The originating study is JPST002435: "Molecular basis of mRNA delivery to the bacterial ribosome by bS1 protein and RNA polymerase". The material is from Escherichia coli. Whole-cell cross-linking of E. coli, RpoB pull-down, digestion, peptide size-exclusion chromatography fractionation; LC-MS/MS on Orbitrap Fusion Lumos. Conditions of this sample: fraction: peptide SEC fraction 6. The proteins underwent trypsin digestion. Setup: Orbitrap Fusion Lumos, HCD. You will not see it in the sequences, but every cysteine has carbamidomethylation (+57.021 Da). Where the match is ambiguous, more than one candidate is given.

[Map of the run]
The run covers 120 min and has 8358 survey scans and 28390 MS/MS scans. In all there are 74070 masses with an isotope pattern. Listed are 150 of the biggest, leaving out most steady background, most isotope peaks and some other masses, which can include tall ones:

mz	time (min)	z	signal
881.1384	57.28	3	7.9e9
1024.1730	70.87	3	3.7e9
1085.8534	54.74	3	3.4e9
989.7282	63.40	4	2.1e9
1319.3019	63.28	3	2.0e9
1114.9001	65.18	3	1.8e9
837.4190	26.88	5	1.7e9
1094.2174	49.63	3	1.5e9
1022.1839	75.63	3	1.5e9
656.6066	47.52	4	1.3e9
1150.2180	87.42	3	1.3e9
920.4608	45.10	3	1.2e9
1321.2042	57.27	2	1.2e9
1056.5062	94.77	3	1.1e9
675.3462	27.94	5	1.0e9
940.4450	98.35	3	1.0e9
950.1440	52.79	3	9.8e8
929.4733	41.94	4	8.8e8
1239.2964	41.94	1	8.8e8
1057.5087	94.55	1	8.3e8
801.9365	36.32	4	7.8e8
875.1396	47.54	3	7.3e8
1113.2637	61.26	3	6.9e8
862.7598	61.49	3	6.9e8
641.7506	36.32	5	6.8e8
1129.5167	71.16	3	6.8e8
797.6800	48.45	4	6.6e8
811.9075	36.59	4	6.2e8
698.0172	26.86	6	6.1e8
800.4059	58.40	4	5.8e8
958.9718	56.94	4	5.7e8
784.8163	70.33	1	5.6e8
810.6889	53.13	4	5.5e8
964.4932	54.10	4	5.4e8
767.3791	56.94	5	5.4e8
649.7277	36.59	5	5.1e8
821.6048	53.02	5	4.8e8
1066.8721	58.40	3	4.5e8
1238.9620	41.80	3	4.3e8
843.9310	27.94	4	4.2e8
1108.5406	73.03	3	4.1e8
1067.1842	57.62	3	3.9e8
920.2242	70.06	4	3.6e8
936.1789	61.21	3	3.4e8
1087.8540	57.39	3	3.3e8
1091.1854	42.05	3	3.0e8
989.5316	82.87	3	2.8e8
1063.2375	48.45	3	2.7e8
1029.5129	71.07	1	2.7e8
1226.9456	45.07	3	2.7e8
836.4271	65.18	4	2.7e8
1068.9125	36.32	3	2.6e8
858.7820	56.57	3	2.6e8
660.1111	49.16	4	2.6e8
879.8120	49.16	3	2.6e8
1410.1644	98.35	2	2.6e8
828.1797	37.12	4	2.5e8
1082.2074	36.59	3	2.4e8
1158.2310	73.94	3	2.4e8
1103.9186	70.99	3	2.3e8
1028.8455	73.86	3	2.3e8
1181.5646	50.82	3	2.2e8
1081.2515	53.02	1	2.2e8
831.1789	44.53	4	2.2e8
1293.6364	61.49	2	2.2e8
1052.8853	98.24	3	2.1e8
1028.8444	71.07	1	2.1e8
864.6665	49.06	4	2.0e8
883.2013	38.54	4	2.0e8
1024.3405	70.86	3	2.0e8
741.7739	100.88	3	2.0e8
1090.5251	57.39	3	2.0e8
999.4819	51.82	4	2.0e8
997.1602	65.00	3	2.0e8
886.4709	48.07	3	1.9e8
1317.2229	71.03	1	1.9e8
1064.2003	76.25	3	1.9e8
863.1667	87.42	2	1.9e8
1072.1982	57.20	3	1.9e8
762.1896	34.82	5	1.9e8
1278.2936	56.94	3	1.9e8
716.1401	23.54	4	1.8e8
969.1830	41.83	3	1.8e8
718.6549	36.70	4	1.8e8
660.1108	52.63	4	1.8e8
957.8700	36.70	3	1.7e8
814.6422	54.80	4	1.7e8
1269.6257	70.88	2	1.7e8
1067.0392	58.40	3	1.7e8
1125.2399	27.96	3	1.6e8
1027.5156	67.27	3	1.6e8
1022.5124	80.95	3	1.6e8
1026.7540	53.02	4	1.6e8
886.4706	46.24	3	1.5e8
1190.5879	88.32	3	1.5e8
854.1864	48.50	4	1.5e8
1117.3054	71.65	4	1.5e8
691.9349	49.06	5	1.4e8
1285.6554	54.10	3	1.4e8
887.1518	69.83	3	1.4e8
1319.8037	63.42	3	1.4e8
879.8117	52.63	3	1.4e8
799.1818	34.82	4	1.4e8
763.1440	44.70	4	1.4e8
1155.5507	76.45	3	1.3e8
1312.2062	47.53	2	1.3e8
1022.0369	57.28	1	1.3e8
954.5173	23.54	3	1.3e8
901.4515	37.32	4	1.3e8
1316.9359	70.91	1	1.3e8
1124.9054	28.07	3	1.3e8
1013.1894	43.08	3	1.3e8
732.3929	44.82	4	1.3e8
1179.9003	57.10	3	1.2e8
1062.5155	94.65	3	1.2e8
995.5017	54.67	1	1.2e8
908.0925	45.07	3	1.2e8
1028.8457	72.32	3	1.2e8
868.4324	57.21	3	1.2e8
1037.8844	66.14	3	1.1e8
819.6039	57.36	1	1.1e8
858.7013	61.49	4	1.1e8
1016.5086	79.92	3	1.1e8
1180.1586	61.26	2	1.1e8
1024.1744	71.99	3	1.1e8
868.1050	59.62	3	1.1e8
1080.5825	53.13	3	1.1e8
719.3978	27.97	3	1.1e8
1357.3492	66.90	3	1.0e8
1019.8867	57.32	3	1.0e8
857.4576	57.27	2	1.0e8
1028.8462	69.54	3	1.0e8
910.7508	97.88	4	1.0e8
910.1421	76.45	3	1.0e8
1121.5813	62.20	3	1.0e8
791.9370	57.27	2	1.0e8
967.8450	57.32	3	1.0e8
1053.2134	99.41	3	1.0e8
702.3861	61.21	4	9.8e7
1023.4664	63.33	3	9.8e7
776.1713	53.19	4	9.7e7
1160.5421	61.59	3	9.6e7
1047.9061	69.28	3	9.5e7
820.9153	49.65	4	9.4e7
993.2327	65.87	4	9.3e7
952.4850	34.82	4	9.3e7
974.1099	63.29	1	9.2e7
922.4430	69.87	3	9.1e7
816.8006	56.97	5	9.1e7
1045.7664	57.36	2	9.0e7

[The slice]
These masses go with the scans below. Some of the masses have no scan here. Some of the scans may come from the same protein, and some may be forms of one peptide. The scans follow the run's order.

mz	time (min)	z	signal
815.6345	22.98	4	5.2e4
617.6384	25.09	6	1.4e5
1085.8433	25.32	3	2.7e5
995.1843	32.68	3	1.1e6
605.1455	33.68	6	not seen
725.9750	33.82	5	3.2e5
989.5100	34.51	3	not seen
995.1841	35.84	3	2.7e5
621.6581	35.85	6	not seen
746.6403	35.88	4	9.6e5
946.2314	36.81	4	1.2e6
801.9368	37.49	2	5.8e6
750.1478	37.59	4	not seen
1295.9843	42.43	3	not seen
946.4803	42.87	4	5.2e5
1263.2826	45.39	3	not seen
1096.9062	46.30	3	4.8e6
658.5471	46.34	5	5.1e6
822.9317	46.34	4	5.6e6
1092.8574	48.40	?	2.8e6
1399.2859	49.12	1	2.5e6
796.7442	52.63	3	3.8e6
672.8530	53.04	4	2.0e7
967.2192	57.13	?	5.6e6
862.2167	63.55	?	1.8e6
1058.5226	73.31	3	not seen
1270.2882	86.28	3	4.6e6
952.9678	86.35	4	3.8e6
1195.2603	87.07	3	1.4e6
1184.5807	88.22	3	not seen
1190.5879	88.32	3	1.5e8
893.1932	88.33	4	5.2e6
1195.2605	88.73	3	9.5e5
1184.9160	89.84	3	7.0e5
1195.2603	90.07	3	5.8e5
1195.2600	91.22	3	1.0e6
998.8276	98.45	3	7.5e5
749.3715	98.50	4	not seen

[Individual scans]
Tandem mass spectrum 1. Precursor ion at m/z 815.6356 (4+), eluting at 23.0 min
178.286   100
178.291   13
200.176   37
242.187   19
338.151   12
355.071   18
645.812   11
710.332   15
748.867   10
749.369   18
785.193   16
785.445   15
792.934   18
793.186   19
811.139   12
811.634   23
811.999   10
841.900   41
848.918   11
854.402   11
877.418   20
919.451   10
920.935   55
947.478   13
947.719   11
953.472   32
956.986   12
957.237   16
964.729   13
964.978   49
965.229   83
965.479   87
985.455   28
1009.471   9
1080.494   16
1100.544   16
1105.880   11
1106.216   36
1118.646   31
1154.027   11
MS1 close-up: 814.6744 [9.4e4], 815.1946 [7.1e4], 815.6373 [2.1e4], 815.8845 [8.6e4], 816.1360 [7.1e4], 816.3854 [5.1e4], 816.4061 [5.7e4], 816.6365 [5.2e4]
Call: AAGEKPENGVFW[+3.9949]ESAGEGEYTVADITKEDR 0.40
Source protein: Chaperone protein HtpG (htpG, P0A6Z5), if the peptide is right
Peaks accounted for:
* 947.478 = y8
* 748.867 = y13^2
* 841.900 = y15^2
* 877.418 = y16^2
* 920.935 = y17^2
* 985.455 = y18^2
* 1080.494 = y19^2
* 1154.027 = y20^2
* 854.402 = b9
* 953.472 = b10
* 1100.544 = b11
* 645.812 = b12^2
* 710.332 = b13^2
* 749.369 = y13^2+i

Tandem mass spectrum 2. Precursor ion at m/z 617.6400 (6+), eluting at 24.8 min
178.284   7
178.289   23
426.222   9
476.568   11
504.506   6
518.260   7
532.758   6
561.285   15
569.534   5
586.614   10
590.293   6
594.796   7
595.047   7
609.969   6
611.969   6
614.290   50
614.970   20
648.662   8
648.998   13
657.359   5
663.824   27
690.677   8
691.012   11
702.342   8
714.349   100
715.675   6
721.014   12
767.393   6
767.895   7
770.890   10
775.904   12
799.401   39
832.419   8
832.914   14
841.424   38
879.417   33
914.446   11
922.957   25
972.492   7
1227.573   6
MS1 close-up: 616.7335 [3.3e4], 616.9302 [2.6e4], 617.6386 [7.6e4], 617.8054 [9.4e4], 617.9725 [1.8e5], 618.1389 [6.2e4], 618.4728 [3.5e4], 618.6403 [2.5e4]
Call: QKEEFKPIHAGEVGMYVCGITVYDLCHIGHGR 0.90
Source protein: Cysteine--tRNA ligase (cysS, P21888)
Peaks accounted for:
* 426.222 = y4
* 532.758 = y9^2
* 1227.573 = y10
* 614.290 = y10^2
* 663.824 = y11^2
* 714.349 = y12^2
* 476.568 = y12^3
* 770.890 = y13^2
* 799.401 = y14^2
* 879.417 = y15^2
* 586.614 = y15^3
* 775.904 = b14^2
* 841.424 = b15^2
* 561.285 = b15^3
* 922.957 = b16^2
* 972.492 = b17^2
* 648.662 = b17^3
* 721.014 = b19^3
* 767.393 = b14-NH3^2
* 832.419 = b15-H2O^2
* 832.914 = b15-NH3^2
* 914.446 = b16-NH3^2
* 648.998 = b17^3+i
* 767.895 = b14-NH3^2+i

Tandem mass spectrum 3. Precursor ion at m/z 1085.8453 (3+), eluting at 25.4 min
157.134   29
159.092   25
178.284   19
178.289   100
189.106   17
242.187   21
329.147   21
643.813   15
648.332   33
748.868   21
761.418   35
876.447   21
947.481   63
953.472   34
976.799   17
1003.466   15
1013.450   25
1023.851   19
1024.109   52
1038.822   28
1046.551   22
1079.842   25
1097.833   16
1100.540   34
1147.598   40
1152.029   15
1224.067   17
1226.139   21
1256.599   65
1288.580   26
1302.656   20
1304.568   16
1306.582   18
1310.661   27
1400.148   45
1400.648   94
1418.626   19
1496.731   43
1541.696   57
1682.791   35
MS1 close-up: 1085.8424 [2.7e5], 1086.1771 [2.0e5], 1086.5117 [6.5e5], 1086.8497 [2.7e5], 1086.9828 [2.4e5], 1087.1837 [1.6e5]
Call: AAGEKPENGVFWESAGEGEYTVADITKEDR 0.90
Source protein: Chaperone protein HtpG (htpG, P0A6Z5)
Peaks accounted for:
* 648.332 = y5
* 761.418 = y6
* 876.447 = y7
* 947.481 = y8
* 1046.551 = y9
* 1147.598 = y10
* 1310.661 = y11
* 1496.731 = y13
* 748.868 = y13^2
* 1682.791 = y15
* 1152.029 = y20^2
* 1400.148 = y25^2
* 329.147 = b4
* 953.472 = b10
* 1100.540 = b11
* 643.813 = b12^2
* 1079.842 = p-H2O^3
* 159.092 = imm. W
* 1400.648 = y25^2+i

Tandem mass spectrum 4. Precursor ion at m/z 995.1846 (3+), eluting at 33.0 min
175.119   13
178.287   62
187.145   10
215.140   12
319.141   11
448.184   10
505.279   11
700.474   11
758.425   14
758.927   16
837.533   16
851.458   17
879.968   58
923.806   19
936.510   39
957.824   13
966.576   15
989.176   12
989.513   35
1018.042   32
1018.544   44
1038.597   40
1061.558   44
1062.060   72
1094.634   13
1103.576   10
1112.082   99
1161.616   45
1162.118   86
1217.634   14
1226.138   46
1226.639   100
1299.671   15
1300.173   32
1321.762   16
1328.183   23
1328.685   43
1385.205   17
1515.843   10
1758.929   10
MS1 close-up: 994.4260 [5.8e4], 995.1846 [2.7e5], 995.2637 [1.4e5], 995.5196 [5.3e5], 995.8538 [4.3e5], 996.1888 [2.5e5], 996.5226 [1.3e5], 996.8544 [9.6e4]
Call: LTNGFEVTSYIGGEGHNLQEHSVILIR 0.99
Source protein: Small ribosomal subunit protein uS12 (rpsL, P0A7S5)
Peaks accounted for:
* 175.119 = y1
* 700.474 = y6
* 837.533 = y7
* 966.576 = y8
* 1094.634 = y9
* 1321.762 = y11
* 1515.843 = y13
* 758.425 = y13^2
* 851.458 = y15^2
* 1758.929 = y16
* 879.968 = y16^2
* 936.510 = y17^2
* 1018.042 = y18^2
* 1061.558 = y19^2
* 1112.082 = y20^2
* 1161.616 = y21^2
* 1226.138 = y22^2
* 1299.671 = y23^2
* 1328.183 = y24^2
* 1385.205 = y25^2
* 923.806 = y25^3
* 215.140 = b2
* 1103.576 = y20-NH3^2
* 1217.634 = y22-NH3^2
* 187.145 = a2
* 989.176 = p-H2O^3
* 989.513 = p-NH3^3
* 319.141 = int(NGF)
* 448.184 = int(NGFE)
* 758.927 = y13^2+i
* 1018.544 = y18^2+i
* 1062.060 = y19^2+i
* 1162.118 = y21^2+i
* 1226.639 = y22^2+i
* 1300.173 = y23^2+i
* 1328.685 = y24^2+i

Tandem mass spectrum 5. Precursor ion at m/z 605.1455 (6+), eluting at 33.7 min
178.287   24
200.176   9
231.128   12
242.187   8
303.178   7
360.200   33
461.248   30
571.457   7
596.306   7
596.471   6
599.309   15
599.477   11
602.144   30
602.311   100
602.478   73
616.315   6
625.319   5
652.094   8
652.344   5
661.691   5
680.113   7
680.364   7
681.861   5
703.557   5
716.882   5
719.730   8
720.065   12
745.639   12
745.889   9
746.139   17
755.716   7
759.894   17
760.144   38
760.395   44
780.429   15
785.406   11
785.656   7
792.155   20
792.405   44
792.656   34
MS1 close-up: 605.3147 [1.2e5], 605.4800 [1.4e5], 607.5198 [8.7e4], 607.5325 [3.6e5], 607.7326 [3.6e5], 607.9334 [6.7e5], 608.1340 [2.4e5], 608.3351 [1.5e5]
Call: LAHQERPTAGSTLWLHLAENQLHLFDGETGQR 0.60
Source protein: sn-glycerol-3-phosphate import ATP-binding protein UgpC (ugpC, P10907), if the peptide is right
Peaks accounted for:
* 303.178 = y2
* 360.200 = y3
* 461.248 = y4
* 231.128 = y4^2
* 625.319 = b12^2
* 681.861 = b13^2
* 661.691 = b18^3
* 785.406 = b21^3
* 616.315 = b12-H2O^2
* 602.144 = p-H2O^6
* 602.311 = p-NH3^6
* 602.478 = p-NH3^6+i

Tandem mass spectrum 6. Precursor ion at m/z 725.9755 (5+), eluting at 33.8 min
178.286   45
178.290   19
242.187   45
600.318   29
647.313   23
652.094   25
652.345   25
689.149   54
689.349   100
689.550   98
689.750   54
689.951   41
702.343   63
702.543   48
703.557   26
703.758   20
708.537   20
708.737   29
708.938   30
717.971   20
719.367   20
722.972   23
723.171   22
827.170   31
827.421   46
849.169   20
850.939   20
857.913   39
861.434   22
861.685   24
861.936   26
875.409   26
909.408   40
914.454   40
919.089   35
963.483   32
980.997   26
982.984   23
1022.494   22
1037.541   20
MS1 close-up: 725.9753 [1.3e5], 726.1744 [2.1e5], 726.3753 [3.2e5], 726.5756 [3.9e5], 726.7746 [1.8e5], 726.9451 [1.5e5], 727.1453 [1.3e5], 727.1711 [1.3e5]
Call: LAHQERPTAGSTLWLHLAENQLHLFDGETGQR 0.60
Source protein: sn-glycerol-3-phosphate import ATP-binding protein UgpC (ugpC, P10907), if the peptide is right
Peaks accounted for:
* 647.313 = y6
* 909.408 = y8
* 1022.494 = y9
* 857.913 = y15^2
* 914.454 = y16^2
* 982.984 = y17^2
* 689.149 = y30^5
* 600.318 = b16^3
* 689.349 = y30^5+i
* 689.550 = y30^5+2i
* 689.750 = y30^5+3i

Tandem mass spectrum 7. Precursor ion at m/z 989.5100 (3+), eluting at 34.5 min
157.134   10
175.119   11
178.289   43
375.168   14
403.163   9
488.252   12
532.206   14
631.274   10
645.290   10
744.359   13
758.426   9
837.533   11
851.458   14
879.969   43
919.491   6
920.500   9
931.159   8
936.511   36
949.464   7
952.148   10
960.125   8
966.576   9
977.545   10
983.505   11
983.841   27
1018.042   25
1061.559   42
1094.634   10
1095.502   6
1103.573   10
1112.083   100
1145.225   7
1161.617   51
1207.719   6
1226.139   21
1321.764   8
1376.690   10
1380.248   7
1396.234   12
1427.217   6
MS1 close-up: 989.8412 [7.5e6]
Against scan 4, the neutral mass is about 17.02 Da lighter. The peaks in common include scan 4's y15^2, y16^2, y17^2, y18^2, y19^2, y20^2, y21^2 and y22^2. Shifted by that mass, divided by the ion's charge: that scan's y25^2 to 1376.690.
Call: LTN[-17.0265]GFEVTSYIGGEGHNLQEHSVILIR 0.70
Source protein: Small ribosomal subunit protein uS12 (rpsL, P0A7S5), if the peptide is right
Peaks accounted for:
* 175.119 = y1
* 837.533 = y7
* 966.576 = y8
* 1094.634 = y9
* 1207.719 = y10
* 1321.764 = y11
* 758.426 = y13^2
* 851.458 = y15^2
* 879.969 = y16^2
* 936.511 = y17^2
* 1018.042 = y18^2
* 1061.559 = y19^2
* 1112.083 = y20^2
* 1161.617 = y21^2
* 1226.139 = y22^2
* 1376.690 = y25^2
* 1427.217 = y26^2
* 645.290 = b6
* 744.359 = b7
* 1095.502 = b10
* 1103.573 = y20-NH3^2
* 983.505 = p-H2O^3
* 983.841 = p-NH3^3
* 403.163 = int(TN[-17.0265]GF)

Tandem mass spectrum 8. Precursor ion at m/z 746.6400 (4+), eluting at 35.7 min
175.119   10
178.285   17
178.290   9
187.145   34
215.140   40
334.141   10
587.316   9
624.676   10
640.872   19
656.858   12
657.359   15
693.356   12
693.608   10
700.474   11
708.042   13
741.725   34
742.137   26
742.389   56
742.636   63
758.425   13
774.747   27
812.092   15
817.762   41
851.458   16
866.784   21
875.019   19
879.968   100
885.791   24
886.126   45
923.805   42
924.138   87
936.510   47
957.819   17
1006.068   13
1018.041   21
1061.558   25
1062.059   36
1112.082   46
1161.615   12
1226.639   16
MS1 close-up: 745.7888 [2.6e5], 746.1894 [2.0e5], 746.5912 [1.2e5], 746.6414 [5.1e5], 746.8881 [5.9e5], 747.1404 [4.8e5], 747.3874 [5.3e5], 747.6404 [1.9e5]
Same neutral mass as scan 4, in a different charge state, but 3 min later. Recurring here: that scan's y15^2, y16^2, y17^2, y18^2, y19^2, y20^2, y21^2 and y25^3.
Call: LTNGFEVTSYIGGEGHNLQEHSVILIR 0.99
Source protein: Small ribosomal subunit protein uS12 (rpsL, P0A7S5)
Peaks accounted for:
* 175.119 = y1
* 700.474 = y6
* 758.425 = y13^2
* 851.458 = y15^2
* 879.968 = y16^2
* 936.510 = y17^2
* 624.676 = y17^3
* 1018.041 = y18^2
* 1061.558 = y19^2
* 708.042 = y19^3
* 1112.082 = y20^2
* 741.725 = y20^3
* 1161.615 = y21^2
* 774.747 = y21^3
* 817.762 = y22^3
* 866.784 = y23^3
* 885.791 = y24^3
* 923.805 = y25^3
* 215.140 = b2
* 187.145 = a2
* 742.137 = p-H2O^4
* 742.389 = p-NH3^4
* 334.141 = int(GFE)
* 742.636 = p-NH3^4+i
* 886.126 = y24^3+i
* 924.138 = y25^3+i
* 1062.059 = y19^2+i

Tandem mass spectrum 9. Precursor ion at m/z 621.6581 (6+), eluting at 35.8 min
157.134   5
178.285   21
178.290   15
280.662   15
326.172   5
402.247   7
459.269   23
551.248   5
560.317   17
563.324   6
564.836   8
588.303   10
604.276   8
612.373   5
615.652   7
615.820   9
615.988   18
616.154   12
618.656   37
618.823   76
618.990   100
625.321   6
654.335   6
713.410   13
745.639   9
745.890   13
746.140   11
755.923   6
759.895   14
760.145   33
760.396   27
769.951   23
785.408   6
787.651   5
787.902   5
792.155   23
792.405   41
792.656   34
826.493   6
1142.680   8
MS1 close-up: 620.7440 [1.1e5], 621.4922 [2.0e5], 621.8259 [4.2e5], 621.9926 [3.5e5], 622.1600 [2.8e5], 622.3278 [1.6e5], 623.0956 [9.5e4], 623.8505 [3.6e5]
Call: LAHQERPTAGSTLWLHLAENQLHLFDGETGQRV 0.60
Source protein: sn-glycerol-3-phosphate import ATP-binding protein UgpC (ugpC, P10907), if the peptide is right
Peaks accounted for:
* 402.247 = y3
* 459.269 = y4
* 560.317 = y5
* 280.662 = y5^2
* 625.321 = b12^2
* 785.408 = b21^3
* 157.134 = a2
* 618.656 = p-H2O^6
* 618.823 = p-NH3^6
* 618.990 = p-NH3^6+i

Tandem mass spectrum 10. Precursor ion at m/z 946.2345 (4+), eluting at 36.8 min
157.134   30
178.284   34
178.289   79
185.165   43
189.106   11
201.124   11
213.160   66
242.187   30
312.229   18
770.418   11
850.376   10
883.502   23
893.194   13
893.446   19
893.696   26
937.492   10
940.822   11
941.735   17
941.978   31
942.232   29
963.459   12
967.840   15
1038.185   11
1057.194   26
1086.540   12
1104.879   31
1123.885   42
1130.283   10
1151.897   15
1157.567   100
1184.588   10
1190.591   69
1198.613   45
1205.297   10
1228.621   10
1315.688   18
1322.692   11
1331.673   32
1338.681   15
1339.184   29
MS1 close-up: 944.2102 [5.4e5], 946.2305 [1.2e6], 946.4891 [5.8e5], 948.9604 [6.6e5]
Call: VLVTGGSGYIGSHTCVQLLQNGHDVIILDNLCNSK 0.60
Source protein: UDP-glucose 4-epimerase (galE, P09147), if the peptide is right
Peaks accounted for:
* 850.376 = y7
* 963.459 = y8
* 1104.879 = y30^3
* 1123.885 = y31^3
* 1157.567 = y32^3
* 1190.591 = y33^3
* 893.194 = y33^4
* 213.160 = b2
* 312.229 = b3
* 185.165 = a2
* 941.735 = p-H2O^4
* 941.978 = p-NH3^4
* 201.124 = int(VT)
* 893.446 = y33^4+i
* 893.696 = y33^4+2i
* 942.232 = p-NH3^4+i

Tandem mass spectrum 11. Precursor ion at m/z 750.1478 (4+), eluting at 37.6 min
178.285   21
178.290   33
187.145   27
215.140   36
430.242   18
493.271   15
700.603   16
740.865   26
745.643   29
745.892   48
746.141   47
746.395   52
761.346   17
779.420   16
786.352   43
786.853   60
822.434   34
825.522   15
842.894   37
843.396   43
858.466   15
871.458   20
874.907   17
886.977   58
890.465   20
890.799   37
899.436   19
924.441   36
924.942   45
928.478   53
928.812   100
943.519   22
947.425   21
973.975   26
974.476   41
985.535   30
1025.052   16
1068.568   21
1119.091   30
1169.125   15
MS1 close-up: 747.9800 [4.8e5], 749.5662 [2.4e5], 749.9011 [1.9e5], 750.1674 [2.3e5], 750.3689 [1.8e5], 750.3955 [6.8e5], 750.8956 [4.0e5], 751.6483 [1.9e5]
Call: LTNGFEVTSYIGGEGHNLQE[+14.0157]HSVILIR 0.15; else LTNGFEVTSYIGGE[+14.0157]GHNLQEHSVILIR 0.15
Source protein: Small ribosomal subunit protein uS12 (rpsL, P0A7S5), if the peptide is right
Peaks accounted for (top candidate):
* 858.466 = y15^2
* 886.977 = y16^2
* 943.519 = y17^2
* 1025.052 = y18^2
* 1068.568 = y19^2
* 1119.091 = y20^2
* 746.395 = y20^3
* 779.420 = y21^3
* 822.434 = y22^3
* 871.458 = y23^3
* 890.465 = y24^3
* 928.478 = y25^3
* 215.140 = b2
* 187.145 = a2
* 745.643 = p-H2O^4
* 745.892 = p-NH3^4
* 746.141 = p-NH3^4+i
* 890.799 = y24^3+i
* 928.812 = y25^3+i

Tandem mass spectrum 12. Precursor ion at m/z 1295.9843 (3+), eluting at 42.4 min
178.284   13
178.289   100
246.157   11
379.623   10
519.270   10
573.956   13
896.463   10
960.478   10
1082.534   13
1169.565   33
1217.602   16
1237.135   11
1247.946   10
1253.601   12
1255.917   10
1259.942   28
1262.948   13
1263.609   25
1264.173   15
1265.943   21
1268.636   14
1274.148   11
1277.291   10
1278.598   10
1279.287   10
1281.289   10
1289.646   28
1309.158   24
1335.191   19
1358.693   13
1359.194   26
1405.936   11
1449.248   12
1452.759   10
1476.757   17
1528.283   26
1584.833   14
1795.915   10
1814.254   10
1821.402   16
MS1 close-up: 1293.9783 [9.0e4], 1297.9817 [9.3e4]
Call: ENSPTLEINHRPLATMGVENQTLAVSFTTLCVDAR isolated at M+1 0.55
Source protein: Cell division protein ZapE (zapE, P64613), if the peptide is right
Peaks accounted for:
* 246.157 = y2
* 1082.534 = y9
* 1169.565 = y10
* 1268.636 = y11
* 1452.759 = y13
* 1795.915 = y16
* 1309.158 = b24^2
* 1358.693 = b25^2
* 1289.646 = p-H2O^3
* 1359.194 = b25^2+i

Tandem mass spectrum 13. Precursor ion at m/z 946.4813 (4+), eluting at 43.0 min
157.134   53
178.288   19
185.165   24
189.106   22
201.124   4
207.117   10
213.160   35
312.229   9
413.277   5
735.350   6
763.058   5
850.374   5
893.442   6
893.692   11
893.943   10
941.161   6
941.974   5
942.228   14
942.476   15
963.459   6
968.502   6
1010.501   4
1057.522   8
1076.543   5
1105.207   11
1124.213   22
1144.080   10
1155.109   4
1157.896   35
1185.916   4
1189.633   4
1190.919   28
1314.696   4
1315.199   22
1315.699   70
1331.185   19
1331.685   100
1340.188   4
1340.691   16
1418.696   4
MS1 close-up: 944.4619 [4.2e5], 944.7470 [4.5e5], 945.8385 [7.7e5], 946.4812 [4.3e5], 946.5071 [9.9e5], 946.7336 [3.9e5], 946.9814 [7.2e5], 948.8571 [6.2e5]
Call: VLVTGGSGYIGSHTCVQLLQN[+0.9840]GHDVIILDNLCNSK 0.60
Source protein: UDP-glucose 4-epimerase (galE, P09147), if the peptide is right
Peaks accounted for:
* 735.350 = y6
* 850.374 = y7
* 963.459 = y8
* 1076.543 = y9
* 1189.633 = y10
* 1418.696 = y25^2
* 1105.207 = y30^3
* 1124.213 = y31^3
* 1157.896 = y32^3
* 1190.919 = y33^3
* 893.442 = y33^4
* 213.160 = b2
* 312.229 = b3
* 413.277 = b4
* 185.165 = a2
* 941.974 = p-H2O^4
* 942.228 = p-NH3^4
* 893.692 = y33^4+i
* 893.943 = y33^4+2i
* 942.476 = p-NH3^4+i

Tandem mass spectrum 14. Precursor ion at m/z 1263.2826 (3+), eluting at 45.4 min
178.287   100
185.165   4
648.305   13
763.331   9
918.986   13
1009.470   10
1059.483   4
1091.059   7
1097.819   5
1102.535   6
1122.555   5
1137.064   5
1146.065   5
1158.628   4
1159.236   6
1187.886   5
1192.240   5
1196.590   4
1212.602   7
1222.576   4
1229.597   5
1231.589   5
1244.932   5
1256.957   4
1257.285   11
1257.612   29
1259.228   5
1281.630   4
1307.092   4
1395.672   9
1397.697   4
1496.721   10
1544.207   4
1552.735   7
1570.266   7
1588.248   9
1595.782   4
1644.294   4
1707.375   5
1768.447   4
Call: no confident match

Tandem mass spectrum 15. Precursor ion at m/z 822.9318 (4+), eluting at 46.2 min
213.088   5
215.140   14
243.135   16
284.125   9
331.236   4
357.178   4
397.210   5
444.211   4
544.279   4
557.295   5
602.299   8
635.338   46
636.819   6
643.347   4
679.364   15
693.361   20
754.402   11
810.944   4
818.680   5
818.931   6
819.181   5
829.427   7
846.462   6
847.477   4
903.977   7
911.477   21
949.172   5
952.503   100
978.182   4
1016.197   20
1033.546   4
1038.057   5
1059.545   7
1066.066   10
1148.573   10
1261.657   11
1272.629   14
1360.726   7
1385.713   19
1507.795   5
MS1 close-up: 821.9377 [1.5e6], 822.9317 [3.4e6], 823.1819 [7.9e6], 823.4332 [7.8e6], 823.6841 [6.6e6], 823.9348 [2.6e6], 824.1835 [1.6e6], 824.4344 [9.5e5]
Call: LENSLGGIKDMGGLPDALFVIDADHEHIAIK 0.99
Source protein: Small ribosomal subunit protein uS2 (rpsB, P0A7V2)
Peaks accounted for:
* 331.236 = y3
* 847.477 = y7
* 1033.546 = y9
* 1148.573 = y10
* 1261.657 = y11
* 1360.726 = y12
* 1507.795 = y13
* 754.402 = y13^2
* 810.944 = y14^2
* 846.462 = y15^2
* 903.977 = y16^2
* 952.503 = y17^2
* 635.338 = y17^3
* 1066.066 = y20^2
* 911.477 = y26^3
* 949.172 = y27^3
* 978.182 = y28^3
* 1016.197 = y29^3
* 243.135 = b2
* 357.178 = b3
* 444.211 = b4
* 557.295 = b5
* 1272.629 = b13
* 636.819 = b13^2
* 1385.713 = b14
* 693.361 = b14^2
* 215.140 = a2
* 818.680 = p-NH3^4
* 213.088 = int(PD)
* 284.125 = int(PDA)
* 397.210 = int(LPDA)
* 544.279 = int(PDALF)
* 643.347 = int(PDALFV)
* 818.931 = p-NH3^4+i
* 819.181 = p-NH3^4+2i

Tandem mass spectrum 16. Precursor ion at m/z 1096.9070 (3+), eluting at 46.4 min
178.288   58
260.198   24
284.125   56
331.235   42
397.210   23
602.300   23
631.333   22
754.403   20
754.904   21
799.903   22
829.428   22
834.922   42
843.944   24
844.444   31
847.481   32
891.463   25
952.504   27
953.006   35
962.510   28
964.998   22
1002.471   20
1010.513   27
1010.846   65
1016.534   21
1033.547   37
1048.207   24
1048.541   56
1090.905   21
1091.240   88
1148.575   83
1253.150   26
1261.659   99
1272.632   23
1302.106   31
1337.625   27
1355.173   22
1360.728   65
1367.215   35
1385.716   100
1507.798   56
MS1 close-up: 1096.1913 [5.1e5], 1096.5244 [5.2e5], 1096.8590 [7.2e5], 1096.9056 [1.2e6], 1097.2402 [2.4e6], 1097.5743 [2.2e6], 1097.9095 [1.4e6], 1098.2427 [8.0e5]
Same neutral mass as scan 15, at another charge and at about the same time. Shared peaks include scan 15's y7, y9, y10, y11, y12, y13, y13^2 and y17^2.
Call: LENSLGGIKDMGGLPDALFVIDADHEHIAIK 0.90
Source protein: Small ribosomal subunit protein uS2 (rpsB, P0A7V2)
Peaks accounted for:
* 260.198 = y2
* 331.235 = y3
* 847.481 = y7
* 962.510 = y8
* 1033.547 = y9
* 1148.575 = y10
* 1261.659 = y11
* 631.333 = y11^2
* 1360.728 = y12
* 1507.798 = y13
* 754.403 = y13^2
* 952.504 = y17^2
* 1253.150 = y23^2
* 1272.632 = b13
* 1385.716 = b14
* 834.922 = b17^2
* 891.463 = b18^2
* 964.998 = b19^2
* 1010.513 = b10-NH3
* 1090.905 = p-H2O^3
* 1091.240 = p-NH3^3
* 284.125 = int(PDA)
* 397.210 = int(LPDA)
* 754.904 = y13^2+i
* 953.006 = y17^2+i

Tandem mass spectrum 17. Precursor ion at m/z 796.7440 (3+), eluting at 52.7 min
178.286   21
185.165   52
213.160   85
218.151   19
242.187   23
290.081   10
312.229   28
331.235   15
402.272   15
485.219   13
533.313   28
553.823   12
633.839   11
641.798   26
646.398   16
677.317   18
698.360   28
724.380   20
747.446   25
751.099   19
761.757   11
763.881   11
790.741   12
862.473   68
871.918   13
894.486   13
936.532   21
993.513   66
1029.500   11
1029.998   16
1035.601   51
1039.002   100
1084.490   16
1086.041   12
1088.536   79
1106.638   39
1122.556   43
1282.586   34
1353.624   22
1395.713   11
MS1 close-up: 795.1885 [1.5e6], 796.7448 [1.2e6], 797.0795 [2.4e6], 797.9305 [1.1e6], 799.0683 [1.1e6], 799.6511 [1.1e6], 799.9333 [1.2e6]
Call: VIVPVHYAGVACEMDTIMALAK 0.99
Source protein: dTDP-4-amino-4,6-dideoxygalactose transaminase (wecE, P27833)
Peaks accounted for:
* 218.151 = y2
* 331.235 = y3
* 402.272 = y4
* 533.313 = y5
* 646.398 = y6
* 747.446 = y7
* 862.473 = y8
* 993.513 = y9
* 1122.556 = y10
* 1282.586 = y11
* 641.798 = y11^2
* 1353.624 = y12
* 677.317 = y12^2
* 1039.002 = y19^2
* 1088.536 = y20^2
* 213.160 = b2
* 312.229 = b3
* 936.532 = b9
* 1035.601 = b10
* 1106.638 = b11
* 553.823 = b11^2
* 633.839 = b12^2
* 1395.713 = b13
* 698.360 = b13^2
* 763.881 = b14^2
* 871.918 = b16^2
* 1029.500 = b19^2
* 1086.041 = b20^2
* 1029.998 = y19-H2O^2
* 185.165 = a2
* 790.741 = p-H2O^3
* 290.081 = int(CE)

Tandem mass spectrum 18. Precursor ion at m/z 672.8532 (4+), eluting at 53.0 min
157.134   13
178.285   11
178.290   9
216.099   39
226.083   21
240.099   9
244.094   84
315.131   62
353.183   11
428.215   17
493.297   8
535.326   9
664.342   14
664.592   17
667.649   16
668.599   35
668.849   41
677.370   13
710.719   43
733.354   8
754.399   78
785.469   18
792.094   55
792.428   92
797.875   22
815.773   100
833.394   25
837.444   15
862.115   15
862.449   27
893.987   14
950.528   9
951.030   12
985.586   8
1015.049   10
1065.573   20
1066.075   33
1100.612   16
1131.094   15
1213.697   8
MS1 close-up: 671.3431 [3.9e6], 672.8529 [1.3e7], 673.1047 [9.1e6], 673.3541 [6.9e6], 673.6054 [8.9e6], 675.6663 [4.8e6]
Call: NEALMTEILHDHAIDTVIHFAGLK 0.99
Source protein: UDP-glucose 4-epimerase (galE, P09147)
Peaks accounted for:
* 535.326 = y5
* 785.469 = y7
* 985.586 = y9
* 493.297 = y9^2
* 1100.612 = y10
* 1213.697 = y11
* 837.444 = y15^2
* 893.987 = y16^2
* 950.528 = y17^2
* 1015.049 = y18^2
* 1065.573 = y19^2
* 710.719 = y19^3
* 1131.094 = y20^2
* 754.399 = y20^3
* 792.094 = y21^3
* 815.773 = y22^3
* 244.094 = b2
* 315.131 = b3
* 428.215 = b4
* 226.083 = b2-H2O
* 216.099 = a2
* 668.599 = p-NH3^4
* 668.849 = p-NH3^4+i
* 792.428 = y21^3+i
* 951.030 = y17^2+i
* 1066.075 = y19^2+i

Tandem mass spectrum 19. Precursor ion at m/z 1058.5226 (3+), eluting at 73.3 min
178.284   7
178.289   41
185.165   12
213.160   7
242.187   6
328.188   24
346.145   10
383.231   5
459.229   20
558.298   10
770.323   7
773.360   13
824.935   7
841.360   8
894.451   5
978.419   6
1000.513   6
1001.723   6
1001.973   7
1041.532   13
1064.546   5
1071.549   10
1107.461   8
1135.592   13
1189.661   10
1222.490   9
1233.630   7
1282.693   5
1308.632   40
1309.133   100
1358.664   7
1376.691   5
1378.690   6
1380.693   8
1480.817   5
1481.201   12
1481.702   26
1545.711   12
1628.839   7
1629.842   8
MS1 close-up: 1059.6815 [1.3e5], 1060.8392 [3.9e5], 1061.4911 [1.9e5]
Call: LVDMVPEELRDIFAPLIDEHAYSDEEK 0.90
Source protein: 5'-deoxynucleotidase YfbR (yfbR, Q8XCV3)
Peaks accounted for:
* 770.323 = y6
* 841.360 = y7
* 978.419 = y8
* 1107.461 = y9
* 1222.490 = y10
* 1545.711 = y13
* 773.360 = y13^2
* 1308.632 = y22^2
* 1481.201 = y25^2
* 213.160 = b2
* 328.188 = b3
* 459.229 = b4
* 558.298 = b5
* 1628.839 = b14
* 185.165 = a2
* 346.145 = int(VDM)
* 1309.133 = y22^2+i
* 1481.702 = y25^2+i
* 1629.842 = b14+i

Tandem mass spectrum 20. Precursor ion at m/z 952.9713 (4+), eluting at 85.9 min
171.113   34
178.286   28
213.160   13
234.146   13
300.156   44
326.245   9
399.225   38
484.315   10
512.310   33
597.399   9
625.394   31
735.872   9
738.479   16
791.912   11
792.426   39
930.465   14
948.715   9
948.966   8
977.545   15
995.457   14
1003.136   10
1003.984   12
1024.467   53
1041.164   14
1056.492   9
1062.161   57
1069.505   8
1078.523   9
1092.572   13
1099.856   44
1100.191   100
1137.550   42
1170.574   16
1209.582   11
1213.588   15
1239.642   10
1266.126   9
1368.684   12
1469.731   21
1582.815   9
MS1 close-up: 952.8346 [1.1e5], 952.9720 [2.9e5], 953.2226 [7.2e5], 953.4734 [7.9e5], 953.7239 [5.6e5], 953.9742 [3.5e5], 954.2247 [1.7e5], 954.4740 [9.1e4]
Call: GIEVLLLSDRIDEW[+31.9898]MM[+15.9949]NYLTEFDGKPFQSVSK 0.65; else GIEVLLLSDRIDEW[+31.9898]M[+15.9949]MNYLTEFDGKPFQSVSK 0.10
Source protein: Chaperone protein HtpG (htpG, P0A6Z5), if the peptide is right
Peaks accounted for (top candidate):
* 234.146 = y2
* 792.426 = y7
* 977.545 = y9
* 1092.572 = y10
* 1239.642 = y11
* 1368.684 = y12
* 1469.731 = y13
* 1582.815 = y14
* 791.912 = y14^2
* 930.465 = y16^2
* 1003.984 = y17^2
* 1069.505 = y18^2
* 995.457 = y24^3
* 1024.467 = y25^3
* 1062.161 = y26^3
* 1099.856 = y27^3
* 1137.550 = y28^3
* 1213.588 = y30^3
* 171.113 = b2
* 300.156 = b3
* 399.225 = b4
* 512.310 = b5
* 625.394 = b6
* 738.479 = b7
* 1170.574 = b19^2
* 484.315 = a5
* 597.399 = a6
* 948.715 = p-NH3^4
* 213.160 = int(VL)
* 326.245 = int(VLL)
* 948.966 = p-NH3^4+i
* 1100.191 = y27^3+i

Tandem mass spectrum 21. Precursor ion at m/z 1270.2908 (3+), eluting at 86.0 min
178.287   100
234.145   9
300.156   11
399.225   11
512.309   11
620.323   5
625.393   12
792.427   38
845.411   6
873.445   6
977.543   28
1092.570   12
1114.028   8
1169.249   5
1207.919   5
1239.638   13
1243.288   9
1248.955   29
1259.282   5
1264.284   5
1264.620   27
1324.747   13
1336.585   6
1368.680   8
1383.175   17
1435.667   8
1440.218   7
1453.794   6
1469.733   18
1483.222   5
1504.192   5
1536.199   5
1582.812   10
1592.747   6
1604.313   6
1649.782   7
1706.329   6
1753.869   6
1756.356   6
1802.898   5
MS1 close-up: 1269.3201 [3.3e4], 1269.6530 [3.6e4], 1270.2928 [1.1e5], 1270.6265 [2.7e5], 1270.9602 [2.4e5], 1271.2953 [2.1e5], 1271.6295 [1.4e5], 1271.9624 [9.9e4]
Call: GIEVLLLSDRIDEW[+31.9898]MM[+15.9949]NYLTEFDGKPFQSVSK 0.60; else GIEVLLLSDRIDEW[+31.9898]M[+15.9949]MNYLTEFDGKPFQSVSK 0.25; else GIEVLLLSDRIDEWM[+31.9898]M[+15.9949]NYLTEFDGKPFQSVSK 0.05
Source protein: Chaperone protein HtpG (htpG, P0A6Z5)
Peaks accounted for (top candidate):
* 234.145 = y2
* 792.427 = y7
* 977.543 = y9
* 1092.570 = y10
* 1239.638 = y11
* 620.323 = y11^2
* 1368.680 = y12
* 1469.733 = y13
* 1582.812 = y14
* 873.445 = y15^2
* 1536.199 = y25^2
* 1592.747 = y26^2
* 300.156 = b3
* 399.225 = b4
* 512.309 = b5
* 625.393 = b6
* 1324.747 = b12
* 1453.794 = b13
* 1802.898 = b15
* 1114.028 = b18^2
* 1504.192 = y25-CH4SO^2
* 1248.955 = p-CH4SO^3
* 1264.284 = p-H2O^3
* 1264.620 = p-NH3^3

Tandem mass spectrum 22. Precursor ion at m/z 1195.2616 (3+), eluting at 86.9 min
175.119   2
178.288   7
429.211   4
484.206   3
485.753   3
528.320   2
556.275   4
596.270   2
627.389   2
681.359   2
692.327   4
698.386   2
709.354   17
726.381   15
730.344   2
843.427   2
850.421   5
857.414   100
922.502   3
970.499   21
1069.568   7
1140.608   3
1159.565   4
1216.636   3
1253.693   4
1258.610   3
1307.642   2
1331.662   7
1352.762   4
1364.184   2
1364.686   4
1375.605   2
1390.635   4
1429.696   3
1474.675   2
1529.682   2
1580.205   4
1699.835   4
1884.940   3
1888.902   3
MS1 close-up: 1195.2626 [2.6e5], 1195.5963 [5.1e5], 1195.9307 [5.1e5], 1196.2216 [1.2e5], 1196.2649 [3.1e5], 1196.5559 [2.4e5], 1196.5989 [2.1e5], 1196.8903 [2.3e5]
Call: E[+14.0157]ANNLGIPVFAIVDTNSDPDGVDFVIPGNDDAIR 0.35
Source protein: Small ribosomal subunit protein uS2 (rpsB, P0A7V2), if the peptide is right
Peaks accounted for:
* 175.119 = y1
* 857.414 = y8
* 429.211 = y8^2
* 970.499 = y9
* 485.753 = y9^2
* 1216.636 = y11
* 1331.662 = y12
* 1699.835 = y16
* 850.421 = y16^2
* 1429.696 = y27^2
* 556.275 = b5
* 726.381 = b7
* 922.502 = b9
* 1069.568 = b10
* 1140.608 = b11
* 1253.693 = b12
* 1352.762 = b13
* 1884.940 = b18
* 596.270 = b6-NH3
* 709.354 = b7-NH3
* 698.386 = a7
* 484.206 = int(PDGVD)
* 528.320 = int(PVFAI)
* 627.389 = int(PVFAIV)

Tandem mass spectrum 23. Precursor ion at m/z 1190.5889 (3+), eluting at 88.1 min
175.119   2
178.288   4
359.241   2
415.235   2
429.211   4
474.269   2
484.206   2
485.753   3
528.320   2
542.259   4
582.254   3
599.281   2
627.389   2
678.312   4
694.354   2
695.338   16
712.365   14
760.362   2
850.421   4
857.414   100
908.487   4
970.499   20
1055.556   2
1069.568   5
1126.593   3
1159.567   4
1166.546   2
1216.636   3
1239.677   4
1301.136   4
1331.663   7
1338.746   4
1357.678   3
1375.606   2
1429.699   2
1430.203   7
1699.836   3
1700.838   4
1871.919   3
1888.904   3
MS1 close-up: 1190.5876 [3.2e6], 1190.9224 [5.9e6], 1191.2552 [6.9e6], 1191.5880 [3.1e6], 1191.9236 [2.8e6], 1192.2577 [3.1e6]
Call: EANNLGIPVFAIVDTNSDPDGVDFVIPGNDDAIR 0.99
Source protein: Small ribosomal subunit protein uS2 (rpsB, P0A7V2)
Peaks accounted for:
* 175.119 = y1
* 359.241 = y3
* 474.269 = y4
* 760.362 = y7
* 857.414 = y8
* 429.211 = y8^2
* 970.499 = y9
* 485.753 = y9^2
* 1069.568 = y10
* 1216.636 = y11
* 1331.663 = y12
* 1699.836 = y16
* 850.421 = y16^2
* 1429.699 = y27^2
* 542.259 = b5
* 599.281 = b6
* 712.365 = b7
* 908.487 = b9
* 1055.556 = b10
* 1126.593 = b11
* 1239.677 = b12
* 1338.746 = b13
* 582.254 = b6-NH3
* 694.354 = b7-H2O
* 695.338 = b7-NH3
* 415.235 = int(PVFA)
* 484.206 = int(PDGVD)
* 528.320 = int(PVFAI)
* 627.389 = int(PVFAIV)
* 1430.203 = y27^2+i
* 1700.838 = y16+i

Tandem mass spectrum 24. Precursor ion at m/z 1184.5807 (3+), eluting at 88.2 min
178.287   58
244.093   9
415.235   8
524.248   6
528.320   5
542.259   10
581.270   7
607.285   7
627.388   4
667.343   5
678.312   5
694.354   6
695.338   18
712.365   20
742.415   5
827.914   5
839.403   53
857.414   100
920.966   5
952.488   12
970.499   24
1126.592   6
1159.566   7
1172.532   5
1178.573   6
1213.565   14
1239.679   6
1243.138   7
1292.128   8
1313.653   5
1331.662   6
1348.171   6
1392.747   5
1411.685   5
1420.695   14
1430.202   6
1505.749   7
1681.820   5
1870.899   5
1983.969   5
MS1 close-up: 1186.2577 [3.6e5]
Call: EANNLGIPVFAIVDTNSDPD[-18.0106]GVDFVIPGNDDAIR 0.20; else EANNLGIPVFAIVDTNSDPDGVD[-18.0106]FVIPGNDDAIR 0.05
Source protein: Small ribosomal subunit protein uS2 (rpsB, P0A7V2), if the peptide is right
Peaks accounted for (top candidate):
* 857.414 = y8
* 970.499 = y9
* 1331.662 = y12
* 1681.820 = y16
* 1420.695 = y27^2
* 1505.749 = y29^2
* 542.259 = b5
* 712.365 = b7
* 1126.592 = b11
* 1239.679 = b12
* 839.403 = y8-H2O
* 952.488 = y9-H2O
* 1313.653 = y12-H2O
* 1411.685 = y27-H2O^2
* 524.248 = b5-H2O
* 581.270 = b6-H2O
* 694.354 = b7-H2O
* 695.338 = b7-NH3
* 1178.573 = p-H2O^3
* 415.235 = int(PVFA)
* 528.320 = int(PVFAI)
* 627.388 = int(PVFAIV)

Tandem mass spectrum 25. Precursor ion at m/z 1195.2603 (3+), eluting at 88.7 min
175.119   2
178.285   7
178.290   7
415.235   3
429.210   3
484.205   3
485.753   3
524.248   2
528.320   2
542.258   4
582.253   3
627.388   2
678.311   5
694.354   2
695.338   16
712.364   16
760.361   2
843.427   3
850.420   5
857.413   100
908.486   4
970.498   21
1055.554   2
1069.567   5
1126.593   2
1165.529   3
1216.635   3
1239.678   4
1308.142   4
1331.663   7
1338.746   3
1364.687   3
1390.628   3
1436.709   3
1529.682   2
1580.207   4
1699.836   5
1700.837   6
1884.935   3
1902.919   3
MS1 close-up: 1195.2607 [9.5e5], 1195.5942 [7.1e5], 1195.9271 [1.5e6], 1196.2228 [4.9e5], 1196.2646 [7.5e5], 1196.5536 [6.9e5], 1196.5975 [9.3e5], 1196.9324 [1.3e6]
Call: unidentified

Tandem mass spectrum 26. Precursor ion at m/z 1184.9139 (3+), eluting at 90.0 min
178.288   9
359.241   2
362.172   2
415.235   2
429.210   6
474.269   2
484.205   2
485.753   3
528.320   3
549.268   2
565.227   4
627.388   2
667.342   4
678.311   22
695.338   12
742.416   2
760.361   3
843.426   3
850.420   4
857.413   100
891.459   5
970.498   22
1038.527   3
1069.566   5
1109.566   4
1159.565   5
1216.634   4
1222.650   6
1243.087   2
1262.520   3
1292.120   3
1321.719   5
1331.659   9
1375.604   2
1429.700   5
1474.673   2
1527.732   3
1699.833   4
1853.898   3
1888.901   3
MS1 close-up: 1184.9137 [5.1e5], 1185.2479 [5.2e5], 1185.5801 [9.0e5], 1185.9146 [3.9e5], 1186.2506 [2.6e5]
Call: EAN[-17.0265]NLGIPVFAIVDTNSDPDGVDFVIPGNDDAIR 0.20; else EANN[-17.0265]LGIPVFAIVDTNSDPDGVDFVIPGNDDAIR 0.20
Source protein: Small ribosomal subunit protein uS2 (rpsB, P0A7V2), if the peptide is right
Peaks accounted for (top candidate):
* 359.241 = y3
* 474.269 = y4
* 760.361 = y7
* 857.413 = y8
* 429.210 = y8^2
* 970.498 = y9
* 485.753 = y9^2
* 1069.566 = y10
* 1216.634 = y11
* 1331.659 = y12
* 1699.833 = y16
* 850.420 = y16^2
* 1429.700 = y27^2
* 695.338 = b7
* 891.459 = b9
* 1038.527 = b10
* 1109.566 = b11
* 1222.650 = b12
* 1321.719 = b13
* 1853.898 = b18
* 565.227 = b6-NH3
* 678.311 = b7-NH3
* 667.342 = a7
* 362.172 = int(VDF)
* 415.235 = int(PVFA)
* 484.205 = int(PDGVD)
* 528.320 = int(PVFAI)
* 627.388 = int(PVFAIV)

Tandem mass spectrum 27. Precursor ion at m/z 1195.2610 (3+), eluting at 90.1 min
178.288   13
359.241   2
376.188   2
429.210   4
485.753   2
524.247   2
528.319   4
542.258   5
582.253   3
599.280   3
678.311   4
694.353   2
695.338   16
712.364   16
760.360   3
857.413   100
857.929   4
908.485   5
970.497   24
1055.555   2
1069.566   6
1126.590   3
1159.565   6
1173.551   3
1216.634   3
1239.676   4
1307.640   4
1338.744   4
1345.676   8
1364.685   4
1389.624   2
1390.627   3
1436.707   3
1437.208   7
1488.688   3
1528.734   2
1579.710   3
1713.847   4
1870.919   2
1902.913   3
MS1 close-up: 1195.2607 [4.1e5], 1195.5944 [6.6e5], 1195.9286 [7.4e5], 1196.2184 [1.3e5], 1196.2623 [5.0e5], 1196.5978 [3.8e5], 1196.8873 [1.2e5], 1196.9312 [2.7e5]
Call: not identified

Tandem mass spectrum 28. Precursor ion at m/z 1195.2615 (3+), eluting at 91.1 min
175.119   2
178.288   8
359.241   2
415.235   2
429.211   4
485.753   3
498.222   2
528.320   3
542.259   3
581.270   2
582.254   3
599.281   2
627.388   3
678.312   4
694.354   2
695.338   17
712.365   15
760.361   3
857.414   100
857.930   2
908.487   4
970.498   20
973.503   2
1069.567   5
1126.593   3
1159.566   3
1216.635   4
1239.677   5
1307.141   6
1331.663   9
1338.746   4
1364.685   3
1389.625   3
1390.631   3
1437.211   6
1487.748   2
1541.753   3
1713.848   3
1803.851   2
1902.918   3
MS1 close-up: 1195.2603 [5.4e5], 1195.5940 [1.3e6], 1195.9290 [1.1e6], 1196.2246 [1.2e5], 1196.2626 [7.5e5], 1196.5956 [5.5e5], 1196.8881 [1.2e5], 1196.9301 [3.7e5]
Call: not identified

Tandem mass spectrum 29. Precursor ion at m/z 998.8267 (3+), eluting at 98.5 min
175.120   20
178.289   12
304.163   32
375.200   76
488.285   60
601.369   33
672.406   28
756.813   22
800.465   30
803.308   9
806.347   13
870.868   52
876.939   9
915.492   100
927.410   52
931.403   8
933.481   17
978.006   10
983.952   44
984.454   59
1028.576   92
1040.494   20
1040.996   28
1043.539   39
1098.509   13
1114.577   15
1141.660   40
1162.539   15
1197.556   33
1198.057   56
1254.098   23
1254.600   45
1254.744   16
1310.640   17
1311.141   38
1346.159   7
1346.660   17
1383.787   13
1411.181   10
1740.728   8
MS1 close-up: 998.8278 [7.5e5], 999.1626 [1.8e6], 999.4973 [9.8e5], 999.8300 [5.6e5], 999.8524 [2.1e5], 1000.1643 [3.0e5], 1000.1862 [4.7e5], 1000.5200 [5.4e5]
Call: AADTEDEAKFSEW[+31.9898]VELLLDQALLAER 0.85
Source protein: Chaperone protein HtpG (htpG, P0A6Z5)
Peaks accounted for:
* 175.120 = y1
* 304.163 = y2
* 375.200 = y3
* 488.285 = y4
* 601.369 = y5
* 672.406 = y6
* 800.465 = y7
* 915.492 = y8
* 1028.576 = y9
* 1141.660 = y10
* 1254.744 = y11
* 1383.787 = y12
* 803.308 = b8
* 931.403 = b9
* 756.813 = b13^2
* 806.347 = b14^2
* 1740.728 = b15
* 870.868 = b15^2
* 927.410 = b16^2
* 983.952 = b17^2
* 1040.494 = b18^2
* 1197.556 = b21^2
* 1254.098 = b22^2
* 1310.640 = b23^2
* 1346.159 = b24^2
* 984.454 = b17^2+i
* 1040.996 = b18^2+i
* 1198.057 = b21^2+i
* 1254.600 = b22^2+i
* 1311.141 = b23^2+i
* 1346.660 = b24^2+i

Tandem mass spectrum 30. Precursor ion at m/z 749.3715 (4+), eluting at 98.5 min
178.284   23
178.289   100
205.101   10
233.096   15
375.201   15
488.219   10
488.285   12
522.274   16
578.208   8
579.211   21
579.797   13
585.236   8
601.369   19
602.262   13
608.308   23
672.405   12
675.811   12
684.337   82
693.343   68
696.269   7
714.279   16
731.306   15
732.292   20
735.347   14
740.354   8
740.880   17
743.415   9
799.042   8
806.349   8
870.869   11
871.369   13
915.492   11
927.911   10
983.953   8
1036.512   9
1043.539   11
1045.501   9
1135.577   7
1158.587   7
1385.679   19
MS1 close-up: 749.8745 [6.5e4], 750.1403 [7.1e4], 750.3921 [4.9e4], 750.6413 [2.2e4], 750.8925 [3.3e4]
Call: AADTEDEAKFSEW[+31.9898]VELLLDQALLAER 0.30
Source protein: Chaperone protein HtpG (htpG, P0A6Z5), if the peptide is right
Peaks accounted for:
* 375.201 = y3
* 488.285 = y4
* 601.369 = y5
* 672.405 = y6
* 915.492 = y8
* 806.349 = b14^2
* 870.869 = b15^2
* 983.953 = b17^2
* 871.369 = b15^2+i

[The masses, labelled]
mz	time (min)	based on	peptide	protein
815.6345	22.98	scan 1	AAGEKPENGVFW[+3.9949]ESAGEGEYTVADITKEDR (only a guess)	htpG, if the peptide is right
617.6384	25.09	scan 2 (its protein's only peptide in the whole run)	QKEEFKPIHAGEVGMYVCGITVYDLCHIGHGR	cysS (rests on one peptide)
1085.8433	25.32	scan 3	AAGEKPENGVFWESAGEGEYTVADITKEDR	htpG
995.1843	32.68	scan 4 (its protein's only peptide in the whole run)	LTNGFEVTSYIGGEGHNLQEHSVILIR	rpsL (rests on one peptide)
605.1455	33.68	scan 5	LAHQERPTAGSTLWLHLAENQLHLFDGETGQR (uncertain)	ugpC, if the peptide is right
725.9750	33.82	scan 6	LAHQERPTAGSTLWLHLAENQLHLFDGETGQR (uncertain)	ugpC, if the peptide is right
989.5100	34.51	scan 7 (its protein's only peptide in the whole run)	LTN[-17.0265]GFEVTSYIGGEGHNLQEHSVILIR (uncertain)	rpsL, if the peptide is right (rests on one peptide)
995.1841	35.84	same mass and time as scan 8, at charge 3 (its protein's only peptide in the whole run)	LTNGFEVTSYIGGEGHNLQEHSVILIR	rpsL (rests on one peptide)
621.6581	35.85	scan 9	LAHQERPTAGSTLWLHLAENQLHLFDGETGQRV (uncertain)	ugpC, if the peptide is right
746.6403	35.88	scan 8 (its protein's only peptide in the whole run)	LTNGFEVTSYIGGEGHNLQEHSVILIR	rpsL (rests on one peptide)
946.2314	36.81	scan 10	VLVTGGSGYIGSHTCVQLLQNGHDVIILDNLCNSK (uncertain)	galE, if the peptide is right
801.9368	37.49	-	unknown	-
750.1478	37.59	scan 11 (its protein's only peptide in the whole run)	LTNGFEVTSYIGGEGHNLQE[+14.0157]HSVILIR (only a guess)	rpsL, if the peptide is right (rests on one peptide)
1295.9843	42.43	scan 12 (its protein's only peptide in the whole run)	ENSPTLEINHRPLATMGVENQTLAVSFTTLCVDAR isolated at M+1 (uncertain)	zapE, if the peptide is right (rests on one peptide)
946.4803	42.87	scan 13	VLVTGGSGYIGSHTCVQLLQN[+0.9840]GHDVIILDNLCNSK (uncertain)	galE, if the peptide is right
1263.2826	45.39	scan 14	unknown	-
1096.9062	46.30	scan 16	LENSLGGIKDMGGLPDALFVIDADHEHIAIK	rpsB
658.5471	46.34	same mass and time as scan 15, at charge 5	LENSLGGIKDMGGLPDALFVIDADHEHIAIK	rpsB
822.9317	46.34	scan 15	LENSLGGIKDMGGLPDALFVIDADHEHIAIK	rpsB
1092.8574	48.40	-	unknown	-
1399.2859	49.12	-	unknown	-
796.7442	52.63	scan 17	VIVPVHYAGVACEMDTIMALAK	wecE
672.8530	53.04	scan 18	NEALMTEILHDHAIDTVIHFAGLK	galE
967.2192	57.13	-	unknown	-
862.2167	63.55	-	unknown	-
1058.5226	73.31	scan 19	LVDMVPEELRDIFAPLIDEHAYSDEEK	yfbR
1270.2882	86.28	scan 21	GIEVLLLSDRIDEW[+31.9898]MM[+15.9949]NYLTEFDGKPFQSVSK (site uncertain)	htpG
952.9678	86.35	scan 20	GIEVLLLSDRIDEW[+31.9898]MM[+15.9949]NYLTEFDGKPFQSVSK (uncertain)	htpG, if the peptide is right
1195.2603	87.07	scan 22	E[+14.0157]ANNLGIPVFAIVDTNSDPDGVDFVIPGNDDAIR (only a guess)	rpsB, if the peptide is right
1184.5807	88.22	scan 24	EANNLGIPVFAIVDTNSDPD[-18.0106]GVDFVIPGNDDAIR (only a guess)	rpsB, if the peptide is right
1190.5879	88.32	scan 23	EANNLGIPVFAIVDTNSDPDGVDFVIPGNDDAIR	rpsB
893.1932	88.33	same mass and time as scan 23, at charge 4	EANNLGIPVFAIVDTNSDPDGVDFVIPGNDDAIR	rpsB
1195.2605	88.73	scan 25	unknown	-
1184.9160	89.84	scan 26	EAN[-17.0265]NLGIPVFAIVDTNSDPDGVDFVIPGNDDAIR (only a guess)	rpsB, if the peptide is right
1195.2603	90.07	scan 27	unknown	-
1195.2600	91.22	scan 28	unknown	-
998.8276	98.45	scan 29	AADTEDEAKFSEW[+31.9898]VELLLDQALLAER	htpG
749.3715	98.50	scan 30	AADTEDEAKFSEW[+31.9898]VELLLDQALLAER (only a guess)	htpG, if the peptide is right

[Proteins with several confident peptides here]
- Scans 3, 21 and 29: 3 peptides of Chaperone protein HtpG (htpG, P0A6Z5). These scans cover residues 143-172, 454-485 and 580-605 of its 624 residues. Scans 1, 20 and 30 may belong here too.
- Scans 15, 16 and 23: 2 peptides of Small ribosomal subunit protein uS2 (rpsB, P0A7V2). These scans cover residues 144-208 of its 241 residues. Scans 22, 24 and 26 may belong here too.